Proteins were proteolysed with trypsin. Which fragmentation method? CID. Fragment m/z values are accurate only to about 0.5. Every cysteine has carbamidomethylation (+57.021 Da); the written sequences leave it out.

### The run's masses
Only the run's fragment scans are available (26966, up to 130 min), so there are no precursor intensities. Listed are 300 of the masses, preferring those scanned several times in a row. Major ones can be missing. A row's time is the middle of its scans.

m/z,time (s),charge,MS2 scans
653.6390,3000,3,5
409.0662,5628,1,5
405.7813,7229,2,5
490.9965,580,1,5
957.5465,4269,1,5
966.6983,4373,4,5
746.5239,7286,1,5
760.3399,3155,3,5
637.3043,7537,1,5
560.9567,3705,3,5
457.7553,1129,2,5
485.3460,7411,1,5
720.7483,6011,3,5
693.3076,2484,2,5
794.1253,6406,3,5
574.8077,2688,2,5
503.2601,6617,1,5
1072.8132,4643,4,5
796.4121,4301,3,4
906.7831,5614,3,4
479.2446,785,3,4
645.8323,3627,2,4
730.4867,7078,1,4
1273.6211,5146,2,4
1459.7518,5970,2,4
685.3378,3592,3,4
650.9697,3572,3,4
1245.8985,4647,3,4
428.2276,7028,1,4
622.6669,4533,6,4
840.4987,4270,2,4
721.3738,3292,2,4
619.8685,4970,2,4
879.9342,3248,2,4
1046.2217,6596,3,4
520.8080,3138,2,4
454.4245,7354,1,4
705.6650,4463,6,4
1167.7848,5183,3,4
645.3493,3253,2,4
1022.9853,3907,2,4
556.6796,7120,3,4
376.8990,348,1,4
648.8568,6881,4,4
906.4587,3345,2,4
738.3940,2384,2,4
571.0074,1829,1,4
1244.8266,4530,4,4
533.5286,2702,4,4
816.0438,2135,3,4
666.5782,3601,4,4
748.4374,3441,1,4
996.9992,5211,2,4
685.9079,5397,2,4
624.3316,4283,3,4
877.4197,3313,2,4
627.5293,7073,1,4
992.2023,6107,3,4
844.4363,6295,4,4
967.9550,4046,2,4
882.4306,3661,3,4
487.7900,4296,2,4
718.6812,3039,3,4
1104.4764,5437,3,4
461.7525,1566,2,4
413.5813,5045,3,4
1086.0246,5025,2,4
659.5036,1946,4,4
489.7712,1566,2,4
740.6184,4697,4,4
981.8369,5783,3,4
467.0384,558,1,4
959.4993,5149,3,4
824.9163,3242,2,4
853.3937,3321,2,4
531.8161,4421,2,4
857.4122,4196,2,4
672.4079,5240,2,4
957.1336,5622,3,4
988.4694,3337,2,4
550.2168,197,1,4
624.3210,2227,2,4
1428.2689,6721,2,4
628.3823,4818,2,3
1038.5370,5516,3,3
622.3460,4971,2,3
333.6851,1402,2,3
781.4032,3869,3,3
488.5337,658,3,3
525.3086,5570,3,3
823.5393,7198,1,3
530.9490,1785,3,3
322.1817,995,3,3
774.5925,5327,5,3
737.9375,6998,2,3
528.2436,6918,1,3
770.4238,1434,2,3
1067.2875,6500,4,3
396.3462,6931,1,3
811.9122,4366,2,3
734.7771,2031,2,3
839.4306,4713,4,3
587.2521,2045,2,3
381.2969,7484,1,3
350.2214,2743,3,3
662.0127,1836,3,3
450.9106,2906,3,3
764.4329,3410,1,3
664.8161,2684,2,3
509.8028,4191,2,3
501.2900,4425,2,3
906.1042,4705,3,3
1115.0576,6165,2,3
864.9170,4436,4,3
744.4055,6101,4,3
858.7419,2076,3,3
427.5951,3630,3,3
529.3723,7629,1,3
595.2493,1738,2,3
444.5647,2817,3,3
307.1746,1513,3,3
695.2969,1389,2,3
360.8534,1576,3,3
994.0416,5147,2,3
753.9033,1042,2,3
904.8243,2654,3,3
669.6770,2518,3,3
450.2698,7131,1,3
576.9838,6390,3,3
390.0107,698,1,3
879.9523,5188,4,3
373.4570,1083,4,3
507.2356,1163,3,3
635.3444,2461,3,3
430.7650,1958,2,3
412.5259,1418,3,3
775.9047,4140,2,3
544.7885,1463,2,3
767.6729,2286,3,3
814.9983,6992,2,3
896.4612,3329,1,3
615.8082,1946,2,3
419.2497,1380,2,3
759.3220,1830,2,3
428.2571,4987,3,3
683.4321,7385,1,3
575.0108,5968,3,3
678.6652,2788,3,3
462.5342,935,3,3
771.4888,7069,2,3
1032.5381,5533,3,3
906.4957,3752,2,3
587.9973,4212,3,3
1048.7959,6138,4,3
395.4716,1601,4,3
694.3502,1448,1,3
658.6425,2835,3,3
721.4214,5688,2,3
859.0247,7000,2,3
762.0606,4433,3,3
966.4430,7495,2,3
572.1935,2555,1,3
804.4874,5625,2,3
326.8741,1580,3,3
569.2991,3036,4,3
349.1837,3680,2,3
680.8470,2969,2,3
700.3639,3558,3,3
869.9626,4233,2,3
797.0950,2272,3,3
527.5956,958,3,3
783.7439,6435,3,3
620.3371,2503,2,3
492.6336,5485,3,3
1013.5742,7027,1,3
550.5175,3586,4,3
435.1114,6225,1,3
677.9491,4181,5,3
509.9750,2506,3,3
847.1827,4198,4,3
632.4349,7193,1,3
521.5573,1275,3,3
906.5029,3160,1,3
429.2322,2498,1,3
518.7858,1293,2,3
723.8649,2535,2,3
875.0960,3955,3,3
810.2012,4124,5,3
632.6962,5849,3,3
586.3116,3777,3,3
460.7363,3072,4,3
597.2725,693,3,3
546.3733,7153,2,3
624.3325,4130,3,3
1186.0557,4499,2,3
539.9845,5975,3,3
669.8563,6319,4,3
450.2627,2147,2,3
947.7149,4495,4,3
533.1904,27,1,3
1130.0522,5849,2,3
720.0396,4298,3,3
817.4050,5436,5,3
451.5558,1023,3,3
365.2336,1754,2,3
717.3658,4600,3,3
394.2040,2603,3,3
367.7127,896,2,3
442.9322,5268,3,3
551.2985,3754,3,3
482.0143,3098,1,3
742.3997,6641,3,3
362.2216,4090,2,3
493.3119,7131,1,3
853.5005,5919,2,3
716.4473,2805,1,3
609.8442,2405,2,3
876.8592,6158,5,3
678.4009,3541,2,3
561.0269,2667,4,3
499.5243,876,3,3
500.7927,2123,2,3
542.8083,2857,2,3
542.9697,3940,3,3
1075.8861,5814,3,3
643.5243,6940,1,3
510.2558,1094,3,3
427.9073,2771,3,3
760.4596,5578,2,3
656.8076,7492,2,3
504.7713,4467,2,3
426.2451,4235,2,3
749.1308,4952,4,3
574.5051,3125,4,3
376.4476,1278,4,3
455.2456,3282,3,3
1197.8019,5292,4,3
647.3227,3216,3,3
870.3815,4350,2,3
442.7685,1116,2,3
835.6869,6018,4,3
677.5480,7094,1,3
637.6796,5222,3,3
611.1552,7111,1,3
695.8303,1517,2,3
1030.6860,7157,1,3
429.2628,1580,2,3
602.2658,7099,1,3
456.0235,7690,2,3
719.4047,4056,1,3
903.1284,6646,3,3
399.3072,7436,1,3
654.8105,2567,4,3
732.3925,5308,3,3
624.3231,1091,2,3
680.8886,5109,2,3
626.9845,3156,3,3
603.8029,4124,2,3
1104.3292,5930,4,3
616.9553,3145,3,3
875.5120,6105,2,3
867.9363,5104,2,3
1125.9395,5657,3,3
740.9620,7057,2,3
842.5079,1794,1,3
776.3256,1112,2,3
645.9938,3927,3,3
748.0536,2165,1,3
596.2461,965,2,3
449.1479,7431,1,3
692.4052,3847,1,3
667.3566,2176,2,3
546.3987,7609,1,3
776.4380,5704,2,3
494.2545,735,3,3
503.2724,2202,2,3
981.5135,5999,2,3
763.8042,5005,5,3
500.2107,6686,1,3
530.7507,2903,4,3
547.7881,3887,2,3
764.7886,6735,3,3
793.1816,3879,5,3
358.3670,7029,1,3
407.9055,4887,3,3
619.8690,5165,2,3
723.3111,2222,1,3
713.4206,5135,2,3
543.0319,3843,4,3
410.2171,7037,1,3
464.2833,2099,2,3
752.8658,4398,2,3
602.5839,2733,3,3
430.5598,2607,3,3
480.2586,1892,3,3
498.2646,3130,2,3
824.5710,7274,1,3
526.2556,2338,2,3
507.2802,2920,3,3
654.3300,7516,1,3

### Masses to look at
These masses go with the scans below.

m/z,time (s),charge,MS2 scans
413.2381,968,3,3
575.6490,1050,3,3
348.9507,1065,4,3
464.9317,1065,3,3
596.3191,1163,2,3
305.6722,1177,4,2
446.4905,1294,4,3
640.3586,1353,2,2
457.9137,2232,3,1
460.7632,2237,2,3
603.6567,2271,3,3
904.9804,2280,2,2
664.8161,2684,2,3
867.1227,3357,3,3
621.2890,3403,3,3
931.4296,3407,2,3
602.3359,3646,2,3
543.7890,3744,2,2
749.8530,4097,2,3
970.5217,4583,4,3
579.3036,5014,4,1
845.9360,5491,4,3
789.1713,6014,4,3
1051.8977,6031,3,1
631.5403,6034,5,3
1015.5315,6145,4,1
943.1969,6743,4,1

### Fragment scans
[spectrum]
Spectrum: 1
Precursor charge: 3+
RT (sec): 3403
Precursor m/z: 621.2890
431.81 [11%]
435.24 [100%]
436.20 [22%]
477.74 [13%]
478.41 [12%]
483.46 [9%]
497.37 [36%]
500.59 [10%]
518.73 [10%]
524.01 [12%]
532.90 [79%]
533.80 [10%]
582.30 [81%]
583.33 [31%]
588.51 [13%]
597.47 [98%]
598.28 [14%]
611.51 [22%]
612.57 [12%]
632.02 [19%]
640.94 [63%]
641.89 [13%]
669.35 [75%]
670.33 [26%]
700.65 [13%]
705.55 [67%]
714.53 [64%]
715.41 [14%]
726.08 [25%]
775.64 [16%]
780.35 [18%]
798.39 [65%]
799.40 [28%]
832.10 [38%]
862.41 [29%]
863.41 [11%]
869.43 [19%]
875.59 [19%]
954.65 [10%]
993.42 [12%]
Marked peaks: y3 = 435.24; y4 = 582.30; y5 = 669.35; y6 = 798.39; y7 = 869.43; b8 = 862.41; b8(2+) = 431.81; b9 = 993.42; b9(2+) = 497.37; b10(2+) = 532.90; b11(2+) = 597.47; b12(2+) = 640.94; b13(2+) = 714.53; y6-H2O = 780.35; b11-H2O(2+) = 588.51; b12-H2O(2+) = 632.02; y3 13C = 436.20; y4 13C = 583.33; y5 13C = 670.33; y6 13C = 799.40; b8 13C = 863.41
Candidate peptides:
* ARFVDSGEMAESFPYR 90%

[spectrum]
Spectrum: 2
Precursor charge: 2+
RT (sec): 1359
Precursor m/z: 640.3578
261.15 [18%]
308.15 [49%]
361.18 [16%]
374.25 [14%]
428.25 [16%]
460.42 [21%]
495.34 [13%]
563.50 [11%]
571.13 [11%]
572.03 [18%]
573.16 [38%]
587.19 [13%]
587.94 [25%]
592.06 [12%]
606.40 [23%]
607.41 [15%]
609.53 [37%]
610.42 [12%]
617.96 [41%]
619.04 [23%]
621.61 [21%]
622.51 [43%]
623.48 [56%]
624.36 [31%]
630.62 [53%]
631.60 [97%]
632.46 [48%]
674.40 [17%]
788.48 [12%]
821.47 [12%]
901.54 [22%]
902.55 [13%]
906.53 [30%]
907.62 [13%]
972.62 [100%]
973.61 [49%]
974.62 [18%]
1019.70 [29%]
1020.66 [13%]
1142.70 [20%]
Marked peaks: y2 = 261.15; y3 = 374.25; y6 = 674.40; y8 = 901.54; y9 = 972.62; y10 = 1142.70; y10(2+) = 572.03; b2 = 308.15; b5 = 606.40; b8 = 906.53; b9 = 1019.70; b3-H2O = 361.18; p-H2O(2+) = 631.60; y8 13C = 902.55; b8 13C = 907.62; y9 13C = 973.61; b9 13C = 1020.66
Candidate peptides:
* HK[Acetyl]ANLTAQINK 99%

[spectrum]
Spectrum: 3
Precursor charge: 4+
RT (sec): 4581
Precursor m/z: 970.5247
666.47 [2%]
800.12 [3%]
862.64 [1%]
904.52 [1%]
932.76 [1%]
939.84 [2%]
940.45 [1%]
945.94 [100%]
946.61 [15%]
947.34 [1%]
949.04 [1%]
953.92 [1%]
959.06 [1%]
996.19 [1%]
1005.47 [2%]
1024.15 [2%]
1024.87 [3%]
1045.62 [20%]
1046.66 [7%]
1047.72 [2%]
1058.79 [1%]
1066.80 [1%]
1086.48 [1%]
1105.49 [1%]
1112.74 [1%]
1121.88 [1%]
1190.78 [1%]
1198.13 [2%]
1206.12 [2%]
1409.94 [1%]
Marked peaks: y9 = 945.94
Candidate peptides:
* SGREQGQDGTAGAPGLLWM[Oxidation]GLVLALALALALALALSDSR 55%
* anything else 45%

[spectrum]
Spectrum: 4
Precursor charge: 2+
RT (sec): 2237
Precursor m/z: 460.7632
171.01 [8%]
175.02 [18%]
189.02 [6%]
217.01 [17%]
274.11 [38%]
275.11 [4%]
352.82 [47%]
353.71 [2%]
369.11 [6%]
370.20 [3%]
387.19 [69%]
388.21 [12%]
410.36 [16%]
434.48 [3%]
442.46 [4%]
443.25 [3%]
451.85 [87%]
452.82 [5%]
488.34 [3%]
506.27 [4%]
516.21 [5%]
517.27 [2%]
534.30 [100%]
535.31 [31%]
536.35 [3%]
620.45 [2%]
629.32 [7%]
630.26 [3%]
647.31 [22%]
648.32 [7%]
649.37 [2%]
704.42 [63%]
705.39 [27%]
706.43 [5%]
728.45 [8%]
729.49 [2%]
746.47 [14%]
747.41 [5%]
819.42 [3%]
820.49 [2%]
Marked peaks: y1 = 175.02; y2 = 274.11; y4 = 534.30; y5 = 704.42; y5(2+) = 352.82; y6 = 819.42; y6(2+) = 410.36; b2 = 217.01; b5 = 647.31; b6 = 746.47; b3-H2O = 369.11; b4-H2O = 516.21; b5-H2O = 629.32; b6-H2O = 728.45; a2 = 189.02; a4 = 506.27; b3 or y3 = 387.19; p-H2O(2+) = 451.85; y4 13C = 535.31; b5 13C = 648.32; y5 13C = 705.39; b6 13C = 747.41; y6 13C = 820.49
Candidate peptides:
* TDK[Acetyl]FIVR 99%

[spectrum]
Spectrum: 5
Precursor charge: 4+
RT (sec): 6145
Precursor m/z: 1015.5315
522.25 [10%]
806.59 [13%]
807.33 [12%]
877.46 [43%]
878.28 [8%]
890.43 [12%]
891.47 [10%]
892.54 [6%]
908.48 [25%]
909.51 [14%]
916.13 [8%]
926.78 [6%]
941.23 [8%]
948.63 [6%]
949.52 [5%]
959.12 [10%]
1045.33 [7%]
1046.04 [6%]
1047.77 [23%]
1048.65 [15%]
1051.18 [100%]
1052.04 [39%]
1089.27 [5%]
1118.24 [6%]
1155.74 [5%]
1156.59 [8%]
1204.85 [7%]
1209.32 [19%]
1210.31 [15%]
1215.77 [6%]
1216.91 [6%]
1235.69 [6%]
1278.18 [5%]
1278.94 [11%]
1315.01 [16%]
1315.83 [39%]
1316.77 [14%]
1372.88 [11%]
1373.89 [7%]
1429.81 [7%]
Marked peaks: y18(2+) = 1047.77; y21(2+) = 1209.32; y21(3+) = 806.59; y23(3+) = 877.46; y24(2+) = 1372.88; y25(3+) = 948.63; y28(3+) = 1051.18; y31(3+) = 1155.74; y36(3+) = 1278.18; b10 = 908.48; b13 = 1215.77; b15 = 1429.81; b19(2+) = 926.78; b10-H2O = 890.43; y23(2+) or b14 = 1315.01; b10 13C = 909.51; b13 13C = 1216.91
Candidate peptides:
* LIAGPAANSLPPIVDPDPLIPCDLMDGRDAFLTLARDK isolated at M+1 85%
* anything else 15%

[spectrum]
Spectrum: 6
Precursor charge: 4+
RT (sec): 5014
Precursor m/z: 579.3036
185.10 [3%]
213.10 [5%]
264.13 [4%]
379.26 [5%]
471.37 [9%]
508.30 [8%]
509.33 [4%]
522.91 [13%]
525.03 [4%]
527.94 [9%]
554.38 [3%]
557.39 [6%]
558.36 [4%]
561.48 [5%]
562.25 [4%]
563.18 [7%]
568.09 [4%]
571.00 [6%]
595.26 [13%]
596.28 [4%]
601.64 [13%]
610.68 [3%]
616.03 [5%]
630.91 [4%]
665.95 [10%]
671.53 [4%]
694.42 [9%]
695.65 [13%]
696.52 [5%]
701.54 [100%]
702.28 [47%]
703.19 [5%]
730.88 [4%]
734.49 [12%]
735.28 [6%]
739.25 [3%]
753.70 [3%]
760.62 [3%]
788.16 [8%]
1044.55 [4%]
Marked peaks: y8(2+) = 471.37; y9(2+) = 527.94; y10(2+) = 601.64; y11(2+) = 665.95; y17(3+) = 701.54; y18(3+) = 734.49; b2 = 213.10; b9(2+) = 557.39; b10(2+) = 630.91; b5-NH3 = 595.26; a2 = 185.10; b5-NH3 13C = 596.28
Candidate peptides:
* LVNREQDEEFIFALLNHAR 99%

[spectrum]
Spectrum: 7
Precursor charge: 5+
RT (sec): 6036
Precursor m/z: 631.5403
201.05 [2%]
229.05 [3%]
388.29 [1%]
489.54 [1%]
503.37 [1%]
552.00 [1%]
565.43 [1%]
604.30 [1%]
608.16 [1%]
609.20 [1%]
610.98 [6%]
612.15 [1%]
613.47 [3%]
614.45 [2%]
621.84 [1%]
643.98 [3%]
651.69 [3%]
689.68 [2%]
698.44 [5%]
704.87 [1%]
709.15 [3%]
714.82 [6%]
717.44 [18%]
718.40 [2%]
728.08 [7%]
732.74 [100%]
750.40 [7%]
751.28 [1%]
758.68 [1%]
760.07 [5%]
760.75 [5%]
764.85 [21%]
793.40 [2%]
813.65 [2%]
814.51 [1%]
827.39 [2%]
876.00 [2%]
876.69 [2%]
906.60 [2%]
Marked peaks: y7 = 717.44; y12(2+) = 651.69; y13(2+) = 709.15; y17(3+) = 610.98; y18(3+) = 643.98; b2 = 229.05; b11(2+) = 613.47; y7 13C = 718.40
Candidate peptides:
* VEATKFTEVGYVGKEVDSIIRDLTDAAVK 99%

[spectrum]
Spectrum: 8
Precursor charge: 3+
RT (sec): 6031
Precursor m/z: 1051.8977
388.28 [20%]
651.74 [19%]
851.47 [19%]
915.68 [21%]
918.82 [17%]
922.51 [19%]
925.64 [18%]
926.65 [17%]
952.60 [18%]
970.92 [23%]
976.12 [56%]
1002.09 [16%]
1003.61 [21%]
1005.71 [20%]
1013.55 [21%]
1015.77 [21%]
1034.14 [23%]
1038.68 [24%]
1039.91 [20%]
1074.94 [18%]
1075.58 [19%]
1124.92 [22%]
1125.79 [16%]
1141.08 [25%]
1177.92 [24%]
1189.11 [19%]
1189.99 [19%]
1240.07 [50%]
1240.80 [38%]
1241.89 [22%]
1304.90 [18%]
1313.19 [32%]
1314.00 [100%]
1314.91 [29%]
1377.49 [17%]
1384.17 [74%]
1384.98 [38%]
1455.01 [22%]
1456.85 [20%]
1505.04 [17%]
Marked peaks: y4 = 388.28; y17(2+) = 915.68; y21(2+) = 1124.92; y22(2+) = 1189.11; y23(2+) = 1240.07; y24(2+) = 1313.19; y25(2+) = 1377.49; y27(3+) = 976.12; b9 = 1005.71; b18(2+) = 970.92; b25(2+) = 1384.17
Candidate peptides:
* VEATKFTEVGYVGKEVDSIIRDLTDAAVK 90%

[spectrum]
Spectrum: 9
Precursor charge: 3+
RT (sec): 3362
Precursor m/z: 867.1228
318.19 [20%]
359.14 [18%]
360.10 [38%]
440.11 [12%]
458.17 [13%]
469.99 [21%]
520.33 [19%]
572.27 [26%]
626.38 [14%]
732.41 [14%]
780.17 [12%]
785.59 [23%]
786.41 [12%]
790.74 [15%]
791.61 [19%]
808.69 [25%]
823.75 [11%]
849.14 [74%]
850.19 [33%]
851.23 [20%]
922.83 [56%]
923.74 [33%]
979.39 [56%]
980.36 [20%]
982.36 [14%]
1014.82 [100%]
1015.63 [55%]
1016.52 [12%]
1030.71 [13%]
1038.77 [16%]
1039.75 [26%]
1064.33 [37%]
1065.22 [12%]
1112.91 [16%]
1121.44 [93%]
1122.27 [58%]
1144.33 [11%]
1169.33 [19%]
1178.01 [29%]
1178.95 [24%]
Marked peaks: y9 = 982.36; y14(3+) = 520.33; y15(2+) = 808.69; y17(2+) = 922.83; y18(2+) = 979.39; y19(2+) = 1014.82; y20(2+) = 1064.33; y21(2+) = 1121.44; y22(2+) = 1178.01; y22(3+) = 785.59; b3 = 359.14; b5 = 572.27; b6-NH3 = 626.38
Candidate peptides:
* NMINVALNNGTLQHPVK[Acetyl]GVHTGSR 90%

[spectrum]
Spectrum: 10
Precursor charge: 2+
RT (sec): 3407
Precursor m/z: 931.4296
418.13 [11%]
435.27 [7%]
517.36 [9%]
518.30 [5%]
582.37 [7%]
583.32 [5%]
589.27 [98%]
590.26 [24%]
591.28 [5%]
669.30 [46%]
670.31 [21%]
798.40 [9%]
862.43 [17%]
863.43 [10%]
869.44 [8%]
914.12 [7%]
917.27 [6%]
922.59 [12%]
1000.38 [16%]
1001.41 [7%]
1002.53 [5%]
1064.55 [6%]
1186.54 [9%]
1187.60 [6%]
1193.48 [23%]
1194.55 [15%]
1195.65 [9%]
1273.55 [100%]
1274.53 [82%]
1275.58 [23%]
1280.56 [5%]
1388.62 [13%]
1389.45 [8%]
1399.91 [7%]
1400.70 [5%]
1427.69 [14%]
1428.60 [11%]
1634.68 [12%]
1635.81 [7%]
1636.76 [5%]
Same neutral mass as scan 1, in a different charge state and at about the same time. Recurring here: that scan's b8, y3, y4, y5, y6 and y7.
Marked peaks: y3 = 435.27; y4 = 582.37; y5 = 669.30; y6 = 798.40; y7 = 869.44; y8 = 1000.38; y10 = 1186.54; y11 = 1273.55; y12 = 1388.62; y14 = 1634.68; b5 = 589.27; b8 = 862.43; b10 = 1064.55; b11 = 1193.48; b12 = 1280.56; b13 = 1427.69; y3-NH3 = 418.13; p-H2O(2+) = 922.59; b5 13C = 590.26; y5 13C = 670.31; b8 13C = 863.43; y8 13C = 1001.41; y10 13C = 1187.60; b11 13C = 1194.55; y11 13C = 1274.53; y12 13C = 1389.45; b13 13C = 1428.60; y14 13C = 1635.81
Candidate peptides:
* ARFVDSGEMAESFPYR 99%

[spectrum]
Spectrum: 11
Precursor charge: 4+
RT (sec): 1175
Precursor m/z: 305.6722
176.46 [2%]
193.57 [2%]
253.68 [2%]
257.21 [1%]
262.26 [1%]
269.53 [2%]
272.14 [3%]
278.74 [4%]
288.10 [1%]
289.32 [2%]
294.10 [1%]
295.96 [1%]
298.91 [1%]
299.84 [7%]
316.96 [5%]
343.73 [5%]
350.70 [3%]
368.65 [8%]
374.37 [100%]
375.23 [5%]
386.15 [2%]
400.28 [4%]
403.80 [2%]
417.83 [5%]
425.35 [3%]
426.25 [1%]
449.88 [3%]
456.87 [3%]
Marked peaks: y2 = 272.14; y5(2+) = 343.73; y6(2+) = 400.28; y7(2+) = 456.87; y9(3+) = 374.37; b7(2+) = 417.83; y9-NH3(3+) = 368.65
Candidate peptides:
* VAHILYHNPR 99%

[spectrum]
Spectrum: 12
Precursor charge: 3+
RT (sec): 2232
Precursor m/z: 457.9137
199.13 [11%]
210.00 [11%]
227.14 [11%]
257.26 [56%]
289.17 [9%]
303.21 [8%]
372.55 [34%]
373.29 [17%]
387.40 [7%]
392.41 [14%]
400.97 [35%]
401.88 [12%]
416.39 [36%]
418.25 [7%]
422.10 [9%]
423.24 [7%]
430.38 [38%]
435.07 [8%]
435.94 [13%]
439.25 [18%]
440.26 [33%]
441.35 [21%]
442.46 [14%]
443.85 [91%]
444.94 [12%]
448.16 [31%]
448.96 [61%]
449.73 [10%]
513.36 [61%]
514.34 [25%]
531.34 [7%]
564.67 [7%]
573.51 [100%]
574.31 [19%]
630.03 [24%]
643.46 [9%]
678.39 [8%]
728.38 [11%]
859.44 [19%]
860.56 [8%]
Marked peaks: y2 = 303.21; y3 = 416.39; y4 = 513.36; y4(2+) = 257.26; y6(2+) = 387.40; y9(2+) = 573.51; y10(2+) = 630.03; b2 = 227.14; b6 = 728.38; b7 = 859.44; b7(2+) = 430.38; a2 = 199.13; y4 13C = 514.34; b7 13C = 860.56
Candidate peptides:
* LLDKEEMPLQR 95%

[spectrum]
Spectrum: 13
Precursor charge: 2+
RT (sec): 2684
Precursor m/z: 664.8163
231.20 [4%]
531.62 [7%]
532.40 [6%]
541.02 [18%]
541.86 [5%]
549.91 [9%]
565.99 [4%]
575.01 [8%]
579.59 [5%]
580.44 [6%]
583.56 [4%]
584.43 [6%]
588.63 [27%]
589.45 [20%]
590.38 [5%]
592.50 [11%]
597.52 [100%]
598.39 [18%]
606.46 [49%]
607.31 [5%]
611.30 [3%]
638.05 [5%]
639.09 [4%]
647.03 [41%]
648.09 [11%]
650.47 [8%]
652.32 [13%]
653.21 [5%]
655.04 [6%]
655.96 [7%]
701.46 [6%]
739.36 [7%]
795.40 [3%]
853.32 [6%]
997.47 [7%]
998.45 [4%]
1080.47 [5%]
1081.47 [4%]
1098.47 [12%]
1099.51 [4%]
Marked peaks: y2 = 231.20; b5 = 611.30; b6 = 739.36; b7 = 853.32; b9 = 997.47; b10 = 1098.47; b10(2+) = 549.91; b11(2+) = 606.46; y7-NH3 = 701.46; b10-H2O = 1080.47; b11-H2O(2+) = 597.52; p-H2O(2+) = 655.96; b9 13C = 998.45; b10 13C = 1099.51
Candidate peptides:
* DLHNMQNGSTLV 99%

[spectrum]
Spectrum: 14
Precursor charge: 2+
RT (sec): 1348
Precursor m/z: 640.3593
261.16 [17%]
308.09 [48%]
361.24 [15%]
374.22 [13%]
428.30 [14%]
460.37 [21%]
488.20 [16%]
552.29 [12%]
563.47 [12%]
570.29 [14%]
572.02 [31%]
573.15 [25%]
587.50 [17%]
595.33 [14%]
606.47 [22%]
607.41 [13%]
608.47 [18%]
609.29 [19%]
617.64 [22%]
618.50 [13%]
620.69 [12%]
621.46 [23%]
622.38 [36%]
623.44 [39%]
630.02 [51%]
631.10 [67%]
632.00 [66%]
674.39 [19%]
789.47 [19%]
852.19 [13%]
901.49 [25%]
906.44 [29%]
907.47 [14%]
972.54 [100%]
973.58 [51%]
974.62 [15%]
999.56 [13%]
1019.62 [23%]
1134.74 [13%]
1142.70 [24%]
Same precursor as scan 2 and at about the same time. Recurring here: scan 2's b9, y2, y3, y6, y8, y9, y10 and y10(2+).
Marked peaks: y2 = 261.16; y3 = 374.22; y6 = 674.39; y8 = 901.49; y9 = 972.54; y10 = 1142.70; y10(2+) = 572.02; b2 = 308.09; b5 = 606.47; b8 = 906.44; b9 = 1019.62; b3-H2O = 361.24; p-H2O(2+) = 631.10; b8 13C = 907.47; y9 13C = 973.58
Candidate peptides:
* HK[Acetyl]ANLTAQINK 99%

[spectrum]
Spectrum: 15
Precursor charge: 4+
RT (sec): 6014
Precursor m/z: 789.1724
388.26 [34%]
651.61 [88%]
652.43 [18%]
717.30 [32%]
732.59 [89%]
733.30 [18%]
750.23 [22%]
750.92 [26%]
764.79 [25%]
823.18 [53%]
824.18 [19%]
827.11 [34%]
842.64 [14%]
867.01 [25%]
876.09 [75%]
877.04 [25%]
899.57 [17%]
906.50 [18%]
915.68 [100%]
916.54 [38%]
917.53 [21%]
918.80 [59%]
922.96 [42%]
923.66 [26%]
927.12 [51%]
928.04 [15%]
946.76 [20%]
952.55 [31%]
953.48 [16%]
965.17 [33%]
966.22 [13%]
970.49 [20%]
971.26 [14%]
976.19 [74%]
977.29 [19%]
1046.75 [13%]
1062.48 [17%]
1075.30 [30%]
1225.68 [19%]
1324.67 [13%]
Same neutral mass as scan 8, at another charge and at about the same time. Recurring here: that scan's y4, y17(2+) and y27(3+).
Marked peaks: y4 = 388.26; y7 = 717.30; y12(2+) = 651.61; y15(2+) = 823.18; y17(2+) = 915.68; y18(2+) = 965.17; y19(2+) = 1046.75; y20(2+) = 1075.30; y23(3+) = 827.11; y24(3+) = 876.09; y25(3+) = 918.80; y26(3+) = 952.55; y27(3+) = 976.19; b8 = 906.50; b10 = 1062.48; b11 = 1225.68; b12 = 1324.67; b17(2+) = 927.12; b25(3+) = 922.96; y21(3+) or y14-NH3(2+) = 750.23
Candidate peptides:
* VEATKFTEVGYVGKEVDSIIRDLTDAAVK 99%

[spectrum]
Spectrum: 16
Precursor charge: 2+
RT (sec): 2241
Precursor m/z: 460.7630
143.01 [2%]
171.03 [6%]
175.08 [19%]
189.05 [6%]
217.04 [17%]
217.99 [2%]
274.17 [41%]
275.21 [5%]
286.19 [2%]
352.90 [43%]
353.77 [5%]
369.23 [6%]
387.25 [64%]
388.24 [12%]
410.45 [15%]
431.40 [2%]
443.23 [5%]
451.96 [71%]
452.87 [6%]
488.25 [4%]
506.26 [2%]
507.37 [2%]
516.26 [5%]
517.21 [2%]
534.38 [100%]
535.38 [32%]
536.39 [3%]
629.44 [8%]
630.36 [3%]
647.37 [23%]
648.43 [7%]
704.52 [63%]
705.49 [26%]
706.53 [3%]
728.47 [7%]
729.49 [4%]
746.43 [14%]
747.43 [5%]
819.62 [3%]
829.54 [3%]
Same precursor as scan 4 and at about the same time. Recurring here: that scan's b6, y1, y2, y4, y5, y5(2+), y6 and y6(2+).
Marked peaks: y1 = 175.08; y2 = 274.17; y4 = 534.38; y5 = 704.52; y5(2+) = 352.90; y6 = 819.62; y6(2+) = 410.45; b2 = 217.04; b5 = 647.37; b6 = 746.43; b3-H2O = 369.23; b4-H2O = 516.26; b5-H2O = 629.44; b6-H2O = 728.47; a2 = 189.05; a4 = 506.26; y3 or b3 = 387.25; p-H2O(2+) = 451.96; y4 13C = 535.38; b5 13C = 648.43; y5 13C = 705.49; b6 13C = 747.43
Candidate peptides:
* TDK[Acetyl]FIVR 99%

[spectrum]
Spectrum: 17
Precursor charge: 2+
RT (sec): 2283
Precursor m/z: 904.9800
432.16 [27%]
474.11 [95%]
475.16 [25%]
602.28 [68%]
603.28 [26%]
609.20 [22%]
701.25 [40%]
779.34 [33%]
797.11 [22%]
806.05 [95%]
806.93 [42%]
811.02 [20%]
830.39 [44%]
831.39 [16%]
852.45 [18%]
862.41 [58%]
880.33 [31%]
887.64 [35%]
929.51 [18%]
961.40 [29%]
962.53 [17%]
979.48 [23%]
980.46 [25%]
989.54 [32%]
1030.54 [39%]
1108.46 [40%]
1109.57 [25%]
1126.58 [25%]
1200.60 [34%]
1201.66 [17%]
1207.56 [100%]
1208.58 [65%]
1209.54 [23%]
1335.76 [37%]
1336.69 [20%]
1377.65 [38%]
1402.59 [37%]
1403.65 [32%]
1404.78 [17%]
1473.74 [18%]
Marked peaks: none
Candidate peptides: unassigned

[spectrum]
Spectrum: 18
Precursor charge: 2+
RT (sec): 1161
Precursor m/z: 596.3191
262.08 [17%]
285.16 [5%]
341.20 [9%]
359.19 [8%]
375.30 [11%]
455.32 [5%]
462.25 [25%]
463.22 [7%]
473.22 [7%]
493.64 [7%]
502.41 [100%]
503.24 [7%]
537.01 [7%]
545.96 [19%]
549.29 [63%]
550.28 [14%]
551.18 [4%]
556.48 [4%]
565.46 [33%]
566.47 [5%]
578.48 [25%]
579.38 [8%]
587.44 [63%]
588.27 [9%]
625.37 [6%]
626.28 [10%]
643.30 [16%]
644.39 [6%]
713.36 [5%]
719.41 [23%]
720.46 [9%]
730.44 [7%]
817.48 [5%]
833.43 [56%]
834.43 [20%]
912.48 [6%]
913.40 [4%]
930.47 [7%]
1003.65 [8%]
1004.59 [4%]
Marked peaks: y2 = 262.08; y3 = 375.30; y4 = 462.25; y5 = 549.29; y6 = 719.41; y7 = 833.43; y8 = 1003.65; y8(2+) = 502.41; y9(2+) = 545.96; b3 = 359.19; b4 = 473.22; b5 = 643.30; b6 = 730.44; b7 = 817.48; b8 = 930.47; b3-H2O = 341.20; b4-H2O = 455.32; b5-H2O = 625.37; b5-NH3 = 626.28; b6-NH3 = 713.36; b8-H2O = 912.48; p-H2O(2+) = 587.44; y4 13C = 463.22; y5 13C = 550.28; b5 13C = 644.39; y6 13C = 720.46; y7 13C = 834.43; y8 13C = 1004.59
Candidate peptides:
* TSK[Acetyl]NK[Acetyl]SSLSR 90%

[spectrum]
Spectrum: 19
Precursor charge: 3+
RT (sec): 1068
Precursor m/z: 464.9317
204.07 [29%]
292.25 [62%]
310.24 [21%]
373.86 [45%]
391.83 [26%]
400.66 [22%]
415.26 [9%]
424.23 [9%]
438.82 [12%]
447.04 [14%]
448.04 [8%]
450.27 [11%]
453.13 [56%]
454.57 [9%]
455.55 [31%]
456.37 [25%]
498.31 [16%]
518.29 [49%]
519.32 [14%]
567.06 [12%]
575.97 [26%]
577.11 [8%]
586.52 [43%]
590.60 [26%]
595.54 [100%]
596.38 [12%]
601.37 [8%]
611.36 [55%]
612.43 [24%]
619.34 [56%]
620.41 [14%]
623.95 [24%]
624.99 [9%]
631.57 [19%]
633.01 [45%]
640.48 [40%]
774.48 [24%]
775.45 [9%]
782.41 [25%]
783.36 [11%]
Marked peaks: y2 = 204.07; y5 = 518.29; y6 = 619.34; y6(2+) = 310.24; y7 = 782.41; y7(2+) = 391.83; y10(2+) = 575.97; y11(2+) = 640.48; b4 = 498.31; b5 = 611.36; b6 = 774.48; b10(2+) = 595.54; b11(2+) = 623.95; y6-H2O = 601.37; b10-H2O(2+) = 586.52; y5 13C = 519.32; b5 13C = 612.43; y6 13C = 620.41; b6 13C = 775.45; y7 13C = 783.36
Candidate peptides:
* IERVIYTGKEGK 99%

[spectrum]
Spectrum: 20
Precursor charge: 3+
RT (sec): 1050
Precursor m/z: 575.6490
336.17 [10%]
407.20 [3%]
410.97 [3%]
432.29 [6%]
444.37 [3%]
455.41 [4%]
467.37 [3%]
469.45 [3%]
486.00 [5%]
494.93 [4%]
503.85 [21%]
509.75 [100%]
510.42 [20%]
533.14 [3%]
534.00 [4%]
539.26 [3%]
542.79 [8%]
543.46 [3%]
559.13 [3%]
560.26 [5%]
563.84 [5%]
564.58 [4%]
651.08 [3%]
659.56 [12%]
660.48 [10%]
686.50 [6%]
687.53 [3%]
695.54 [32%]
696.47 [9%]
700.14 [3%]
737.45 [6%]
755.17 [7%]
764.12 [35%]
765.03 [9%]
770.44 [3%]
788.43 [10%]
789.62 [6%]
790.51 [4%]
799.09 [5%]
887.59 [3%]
Marked peaks: y4 = 432.29; y5 = 560.26; y6 = 659.56; y7 = 788.43; y8 = 887.59; y8(2+) = 444.37; y9(2+) = 494.93; y13(2+) = 695.54; y14(2+) = 764.12; y14(3+) = 509.75; y15(3+) = 542.79; b3 = 336.17; b4 = 407.20; b7 = 737.45; b9(2+) = 469.45; b10(2+) = 534.00; y7-H2O = 770.44; y14-H2O(3+) = 503.85; y7 13C = 789.62
Candidate peptides:
* VVHASDKTVEVKPGMK 99%

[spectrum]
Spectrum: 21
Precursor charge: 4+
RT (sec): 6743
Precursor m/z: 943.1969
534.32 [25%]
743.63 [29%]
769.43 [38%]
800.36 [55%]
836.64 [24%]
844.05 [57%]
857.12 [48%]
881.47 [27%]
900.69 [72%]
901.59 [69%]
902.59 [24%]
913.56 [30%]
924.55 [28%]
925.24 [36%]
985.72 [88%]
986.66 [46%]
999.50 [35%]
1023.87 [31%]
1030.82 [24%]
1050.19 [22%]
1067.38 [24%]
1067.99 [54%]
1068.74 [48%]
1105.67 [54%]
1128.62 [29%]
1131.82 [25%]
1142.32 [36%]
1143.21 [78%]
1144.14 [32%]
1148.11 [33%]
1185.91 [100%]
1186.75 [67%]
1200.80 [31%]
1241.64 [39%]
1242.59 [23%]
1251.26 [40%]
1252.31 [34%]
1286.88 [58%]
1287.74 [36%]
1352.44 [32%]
Marked peaks: y7 = 769.43; y9 = 999.50; y10 = 1128.62; y11 = 1241.64; y17(2+) = 985.72; y18(2+) = 1050.19; y19(2+) = 1143.21; y20(2+) = 1200.80; y21(2+) = 1251.26; y22(2+) = 1286.88; y23(2+) = 1352.44; y30(3+) = 1148.11; y31(3+) = 1185.91; b10(2+) = 534.32; b14(2+) = 743.63; b15(2+) = 836.64; b22(3+) = 844.05; b23(3+) = 881.47; b24(3+) = 924.55; b9-NH3 = 913.56; y11 13C = 1242.59
Candidate peptides:
* SKLQLGGVFHMATDWEPYAEHMLEVMSSIDGYK 99%

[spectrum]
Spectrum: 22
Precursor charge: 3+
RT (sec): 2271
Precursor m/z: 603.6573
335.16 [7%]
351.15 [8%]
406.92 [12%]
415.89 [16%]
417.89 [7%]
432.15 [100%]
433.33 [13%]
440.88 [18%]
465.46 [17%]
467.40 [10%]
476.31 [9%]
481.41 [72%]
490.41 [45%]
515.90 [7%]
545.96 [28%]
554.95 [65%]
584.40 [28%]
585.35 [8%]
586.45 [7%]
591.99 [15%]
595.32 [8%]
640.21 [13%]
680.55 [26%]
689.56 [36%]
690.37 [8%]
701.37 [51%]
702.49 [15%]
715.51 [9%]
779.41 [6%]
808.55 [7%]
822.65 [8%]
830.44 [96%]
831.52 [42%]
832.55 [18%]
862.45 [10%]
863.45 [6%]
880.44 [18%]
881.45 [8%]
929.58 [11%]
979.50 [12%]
Marked peaks: y3 = 335.16; y4 = 432.15; y6 = 701.37; y6(2+) = 351.15; y7 = 830.44; y7(2+) = 415.89; y8 = 929.58; y8(2+) = 465.46; y9(2+) = 515.90; b7 = 779.41; b8 = 880.44; b8(2+) = 440.88; b9 = 979.50; b9(2+) = 490.41; b10(2+) = 554.95; b12(2+) = 689.56; y5-H2O = 584.40; y10-H2O(2+) = 591.99; b5-H2O = 476.31; b8-H2O = 862.45; b9-H2O(2+) = 481.41; b10-H2O(2+) = 545.96; b11-H2O(2+) = 595.32; b12-H2O(2+) = 680.55; y4 13C = 433.33; y6 13C = 702.49; y7 13C = 831.52; b8 13C = 881.45
Candidate peptides:
* VVHASDK[Acetyl]TVEVK[Acetyl]PGMK 85%
* anything else 15%

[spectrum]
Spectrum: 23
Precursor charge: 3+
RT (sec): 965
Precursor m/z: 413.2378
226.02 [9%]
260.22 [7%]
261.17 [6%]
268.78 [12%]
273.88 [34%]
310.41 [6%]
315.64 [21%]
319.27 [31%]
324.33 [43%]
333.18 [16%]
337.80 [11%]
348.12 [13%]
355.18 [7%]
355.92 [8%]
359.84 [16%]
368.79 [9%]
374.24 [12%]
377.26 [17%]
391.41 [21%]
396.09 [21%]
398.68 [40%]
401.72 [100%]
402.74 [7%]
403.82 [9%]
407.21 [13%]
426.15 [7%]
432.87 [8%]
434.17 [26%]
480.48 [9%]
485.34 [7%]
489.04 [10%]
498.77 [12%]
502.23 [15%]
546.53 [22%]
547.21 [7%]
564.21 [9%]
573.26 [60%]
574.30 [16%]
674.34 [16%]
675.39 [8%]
Relative to scan 2, this peptide measures about 42.01 Da lighter. Recurring here: scan 2's y3 and y6. Moved by the same mass: that scan's b5 to 564.21.
Marked peaks: y3 = 374.24; y4 = 502.23; y5 = 573.26; y6 = 674.34; y6(2+) = 337.80; b4(2+) = 226.02; b5 = 564.21; b6(2+) = 333.18; b7(2+) = 368.79; b8(2+) = 432.87; b10(2+) = 546.53; y4-NH3 = 485.34; b4-NH3 = 434.17; b5-NH3 = 547.21; b5-H2O(2+) = 273.88; b6-H2O(2+) = 324.33; b7-H2O(2+) = 359.84; p-H2O(3+) = 407.21; y5 13C = 574.30; y6 13C = 675.39
Candidate peptides:
* HKANLTAQINK 99%

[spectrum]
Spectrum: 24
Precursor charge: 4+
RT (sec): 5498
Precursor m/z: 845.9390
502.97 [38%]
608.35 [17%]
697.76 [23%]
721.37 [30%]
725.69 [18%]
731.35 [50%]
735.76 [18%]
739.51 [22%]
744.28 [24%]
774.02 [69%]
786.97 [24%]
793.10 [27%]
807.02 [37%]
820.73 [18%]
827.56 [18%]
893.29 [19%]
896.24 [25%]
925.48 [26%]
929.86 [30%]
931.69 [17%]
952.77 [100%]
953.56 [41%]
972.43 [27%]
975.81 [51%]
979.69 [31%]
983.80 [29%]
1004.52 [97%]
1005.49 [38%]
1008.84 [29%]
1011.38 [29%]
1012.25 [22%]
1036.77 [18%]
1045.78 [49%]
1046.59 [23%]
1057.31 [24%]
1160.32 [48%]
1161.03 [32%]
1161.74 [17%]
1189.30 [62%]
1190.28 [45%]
Marked peaks: y5 = 608.35; y6 = 721.37; y9 = 1004.52; y9(2+) = 502.97; y13(2+) = 739.51; b16(2+) = 896.24; b17(2+) = 952.77; b18(2+) = 1045.78; b19(3+) = 731.35; b21(2+) = 1189.30; b25(3+) = 925.48; b26(3+) = 979.69; b28(3+) or b18-H2O(2+) = 1036.77; y9 13C = 1005.49
Candidate peptides:
* IDIKPSREYASTIMNAIWTGEPSVIYGNVR 90%

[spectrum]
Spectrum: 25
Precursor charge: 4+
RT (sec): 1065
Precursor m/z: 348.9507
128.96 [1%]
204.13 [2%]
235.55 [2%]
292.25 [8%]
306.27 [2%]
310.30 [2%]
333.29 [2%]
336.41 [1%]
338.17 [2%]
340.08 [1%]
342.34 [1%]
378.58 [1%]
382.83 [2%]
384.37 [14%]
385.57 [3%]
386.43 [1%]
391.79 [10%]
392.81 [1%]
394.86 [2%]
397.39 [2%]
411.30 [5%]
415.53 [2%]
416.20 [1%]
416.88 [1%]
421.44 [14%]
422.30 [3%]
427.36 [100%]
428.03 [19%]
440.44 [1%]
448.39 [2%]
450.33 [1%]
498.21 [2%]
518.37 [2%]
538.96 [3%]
Marked peaks: y2 = 204.13; y7(2+) = 391.79; y8(2+) = 448.39; y10(3+) = 384.37; y11(3+) = 427.36; y11-H2O(3+) = 421.44
Candidate peptides:
* IERVIYTGKEGK 99%

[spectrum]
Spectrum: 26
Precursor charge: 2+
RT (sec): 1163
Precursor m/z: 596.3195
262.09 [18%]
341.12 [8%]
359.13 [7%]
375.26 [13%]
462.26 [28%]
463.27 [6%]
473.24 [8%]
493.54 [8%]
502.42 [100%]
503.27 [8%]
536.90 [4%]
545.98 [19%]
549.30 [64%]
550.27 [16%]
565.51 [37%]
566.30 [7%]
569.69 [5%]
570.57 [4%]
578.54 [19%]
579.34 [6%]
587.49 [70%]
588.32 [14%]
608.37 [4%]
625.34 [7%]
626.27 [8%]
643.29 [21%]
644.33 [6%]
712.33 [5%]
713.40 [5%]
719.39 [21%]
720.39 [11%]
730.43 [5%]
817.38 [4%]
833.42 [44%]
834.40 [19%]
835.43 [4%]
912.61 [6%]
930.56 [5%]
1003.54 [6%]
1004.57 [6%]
The same precursor as scan 18 and at about the same time. The peaks in common include that scan's y3, y4, y5, y6, y7, y8, y8(2+) and y9(2+).
Marked peaks: y2 = 262.09; y3 = 375.26; y4 = 462.26; y5 = 549.30; y6 = 719.39; y7 = 833.42; y8 = 1003.54; y8(2+) = 502.42; y9(2+) = 545.98; b3 = 359.13; b4 = 473.24; b5 = 643.29; b6 = 730.43; b7 = 817.38; b8 = 930.56; b3-H2O = 341.12; b5-H2O = 625.34; b5-NH3 = 626.27; b6-H2O = 712.33; b6-NH3 = 713.40; b8-H2O = 912.61; p-H2O(2+) = 587.49; y4 13C = 463.27; y5 13C = 550.27; b5 13C = 644.33; y6 13C = 720.39; y7 13C = 834.40
Candidate peptides:
* TSK[Acetyl]NK[Acetyl]SSLSR 90%

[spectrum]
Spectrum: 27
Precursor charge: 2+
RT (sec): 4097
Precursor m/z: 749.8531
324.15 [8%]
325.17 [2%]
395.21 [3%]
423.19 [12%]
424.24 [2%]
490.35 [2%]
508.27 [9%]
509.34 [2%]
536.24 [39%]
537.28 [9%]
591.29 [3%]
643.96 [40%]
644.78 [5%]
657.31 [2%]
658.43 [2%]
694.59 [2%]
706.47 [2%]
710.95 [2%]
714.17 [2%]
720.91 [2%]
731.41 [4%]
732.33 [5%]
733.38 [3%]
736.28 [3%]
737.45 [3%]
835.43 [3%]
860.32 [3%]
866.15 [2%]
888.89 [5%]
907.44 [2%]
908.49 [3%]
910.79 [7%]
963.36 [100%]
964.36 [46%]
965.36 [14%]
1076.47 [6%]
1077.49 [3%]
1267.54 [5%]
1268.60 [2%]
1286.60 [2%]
Marked peaks: y5 = 591.29; y8 = 963.36; y9 = 1076.47; y11 = 1286.60; y11(2+) = 643.96; b4 = 423.19; b5 = 536.24; b8 = 908.49; b11 = 1267.54; a4 = 395.21; a5 = 508.27; b4 13C = 424.24; b5 13C = 537.28; y8 13C = 964.36; y9 13C = 1077.49
Candidate peptides:
* PDPLIPCDLMDGR 99%

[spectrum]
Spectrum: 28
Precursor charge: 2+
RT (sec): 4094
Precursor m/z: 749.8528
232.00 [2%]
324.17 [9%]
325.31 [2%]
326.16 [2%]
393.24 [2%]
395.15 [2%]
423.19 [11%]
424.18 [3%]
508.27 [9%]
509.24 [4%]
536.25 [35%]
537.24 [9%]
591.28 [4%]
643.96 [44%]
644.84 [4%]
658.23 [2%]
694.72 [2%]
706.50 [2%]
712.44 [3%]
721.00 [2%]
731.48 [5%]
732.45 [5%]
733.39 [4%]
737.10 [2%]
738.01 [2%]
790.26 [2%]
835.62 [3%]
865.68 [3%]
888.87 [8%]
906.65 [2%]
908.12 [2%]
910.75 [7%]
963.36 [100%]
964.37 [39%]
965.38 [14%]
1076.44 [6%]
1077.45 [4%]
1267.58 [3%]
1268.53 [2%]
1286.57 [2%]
The same precursor as scan 27 and at about the same time. Shared peaks include that scan's b4, b5, b11, y5, y8, y9, y11 and y11(2+).
Marked peaks: y2 = 232.00; y5 = 591.28; y8 = 963.36; y9 = 1076.44; y11 = 1286.57; y11(2+) = 643.96; b4 = 423.19; b5 = 536.25; b11 = 1267.58; a4 = 395.15; a5 = 508.27; b4 13C = 424.18; b5 13C = 537.24; y8 13C = 964.37; y9 13C = 1077.45
Candidate peptides:
* PDPLIPCDLMDGR 99%

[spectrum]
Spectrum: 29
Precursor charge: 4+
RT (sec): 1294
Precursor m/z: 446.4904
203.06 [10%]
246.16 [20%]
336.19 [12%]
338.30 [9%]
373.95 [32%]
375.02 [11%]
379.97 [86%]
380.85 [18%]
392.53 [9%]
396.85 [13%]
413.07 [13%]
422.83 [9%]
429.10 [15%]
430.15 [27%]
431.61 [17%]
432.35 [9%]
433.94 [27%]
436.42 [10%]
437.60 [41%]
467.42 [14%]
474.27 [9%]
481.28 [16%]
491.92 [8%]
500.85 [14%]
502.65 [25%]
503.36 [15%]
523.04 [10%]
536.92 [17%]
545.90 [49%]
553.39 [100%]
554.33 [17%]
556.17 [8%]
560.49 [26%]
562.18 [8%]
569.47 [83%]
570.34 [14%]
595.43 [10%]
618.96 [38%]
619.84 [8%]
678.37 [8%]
Marked peaks: y6(2+) = 338.30; y9(2+) = 502.65; y15(3+) = 562.18; b3 = 336.19; y4-H2O = 430.15; b10-H2O(2+) = 545.90; b11-H2O(2+) = 595.43
Candidate peptides:
* VVHASDK[Acetyl]TVEVKPGM[Oxidation]K 80%
* anything else 20%

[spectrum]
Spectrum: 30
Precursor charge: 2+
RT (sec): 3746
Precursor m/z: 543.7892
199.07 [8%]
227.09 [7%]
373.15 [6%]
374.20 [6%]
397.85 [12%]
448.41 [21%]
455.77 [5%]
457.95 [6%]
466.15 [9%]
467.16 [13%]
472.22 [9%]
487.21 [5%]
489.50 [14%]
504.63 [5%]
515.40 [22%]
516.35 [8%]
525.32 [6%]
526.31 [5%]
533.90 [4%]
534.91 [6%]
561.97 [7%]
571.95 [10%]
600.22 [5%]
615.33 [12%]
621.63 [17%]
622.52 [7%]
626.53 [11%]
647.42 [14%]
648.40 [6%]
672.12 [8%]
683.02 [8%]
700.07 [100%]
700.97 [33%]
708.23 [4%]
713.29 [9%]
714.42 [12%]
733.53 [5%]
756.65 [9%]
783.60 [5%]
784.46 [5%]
Marked peaks: y3 = 374.20; y4 = 487.21; y6 = 615.33; y7 = 714.42; b3 = 373.15; b4 = 472.22; b6 = 600.22; b7 = 713.29; b8 = 784.46; p-H2O(2+) = 534.91
Candidate peptides:
* [Acetyl]-CGIVGAIAQR 90%

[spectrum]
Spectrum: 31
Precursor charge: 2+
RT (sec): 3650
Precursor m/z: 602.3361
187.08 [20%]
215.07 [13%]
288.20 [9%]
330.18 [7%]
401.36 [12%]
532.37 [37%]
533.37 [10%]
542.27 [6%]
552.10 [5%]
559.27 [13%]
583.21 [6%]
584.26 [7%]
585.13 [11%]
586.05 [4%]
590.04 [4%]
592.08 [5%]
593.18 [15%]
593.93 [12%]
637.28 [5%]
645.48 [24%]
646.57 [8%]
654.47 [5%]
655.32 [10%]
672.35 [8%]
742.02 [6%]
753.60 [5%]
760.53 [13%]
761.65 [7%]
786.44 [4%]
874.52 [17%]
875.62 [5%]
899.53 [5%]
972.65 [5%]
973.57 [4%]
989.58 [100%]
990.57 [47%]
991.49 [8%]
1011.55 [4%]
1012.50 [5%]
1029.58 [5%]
Marked peaks: y2 = 288.20; y5 = 585.13; b9 = 1029.58; b8-NH3 = 899.53; b9-H2O = 1011.55; b9-NH3 = 1012.50; y3 or b3 = 401.36; p-H2O(2+) = 593.18; y5 13C = 586.05
Candidate peptides:
* M[Oxidation]PRFASPLLR 85%
* MPRFASP[Oxidation]LLR 5%
These differ only in where the modification sits.

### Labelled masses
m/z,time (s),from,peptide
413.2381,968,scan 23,HKANLTAQINK
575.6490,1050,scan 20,VVHASDKTVEVKPGMK
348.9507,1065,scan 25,IERVIYTGKEGK
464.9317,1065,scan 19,IERVIYTGKEGK
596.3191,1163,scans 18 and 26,TSK[Acetyl]NK[Acetyl]SSLSR
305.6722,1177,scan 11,VAHILYHNPR
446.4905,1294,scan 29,VVHASDK[Acetyl]TVEVKPGM[Oxidation]K (uncertain)
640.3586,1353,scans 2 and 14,HK[Acetyl]ANLTAQINK
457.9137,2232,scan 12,LLDKEEMPLQR
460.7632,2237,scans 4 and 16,TDK[Acetyl]FIVR
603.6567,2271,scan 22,VVHASDK[Acetyl]TVEVK[Acetyl]PGMK
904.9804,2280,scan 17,no label
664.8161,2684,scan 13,DLHNMQNGSTLV
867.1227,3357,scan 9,NMINVALNNGTLQHPVK[Acetyl]GVHTGSR
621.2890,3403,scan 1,ARFVDSGEMAESFPYR
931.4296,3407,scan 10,ARFVDSGEMAESFPYR
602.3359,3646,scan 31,M[Oxidation]PRFASPLLR (site uncertain)
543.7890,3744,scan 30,[Acetyl]-CGIVGAIAQR
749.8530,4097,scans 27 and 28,PDPLIPCDLMDGR
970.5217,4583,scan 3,SGREQGQDGTAGAPGLLWM[Oxidation]GLVLALALALALALALSDSR (uncertain)
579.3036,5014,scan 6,LVNREQDEEFIFALLNHAR
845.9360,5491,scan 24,IDIKPSREYASTIMNAIWTGEPSVIYGNVR
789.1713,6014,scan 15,VEATKFTEVGYVGKEVDSIIRDLTDAAVK
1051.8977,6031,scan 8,VEATKFTEVGYVGKEVDSIIRDLTDAAVK
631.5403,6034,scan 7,VEATKFTEVGYVGKEVDSIIRDLTDAAVK
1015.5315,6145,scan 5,LIAGPAANSLPPIVDPDPLIPCDLMDGRDAFLTLARDK isolated at M+1
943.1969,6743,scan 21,SKLQLGGVFHMATDWEPYAEHMLEVMSSIDGYK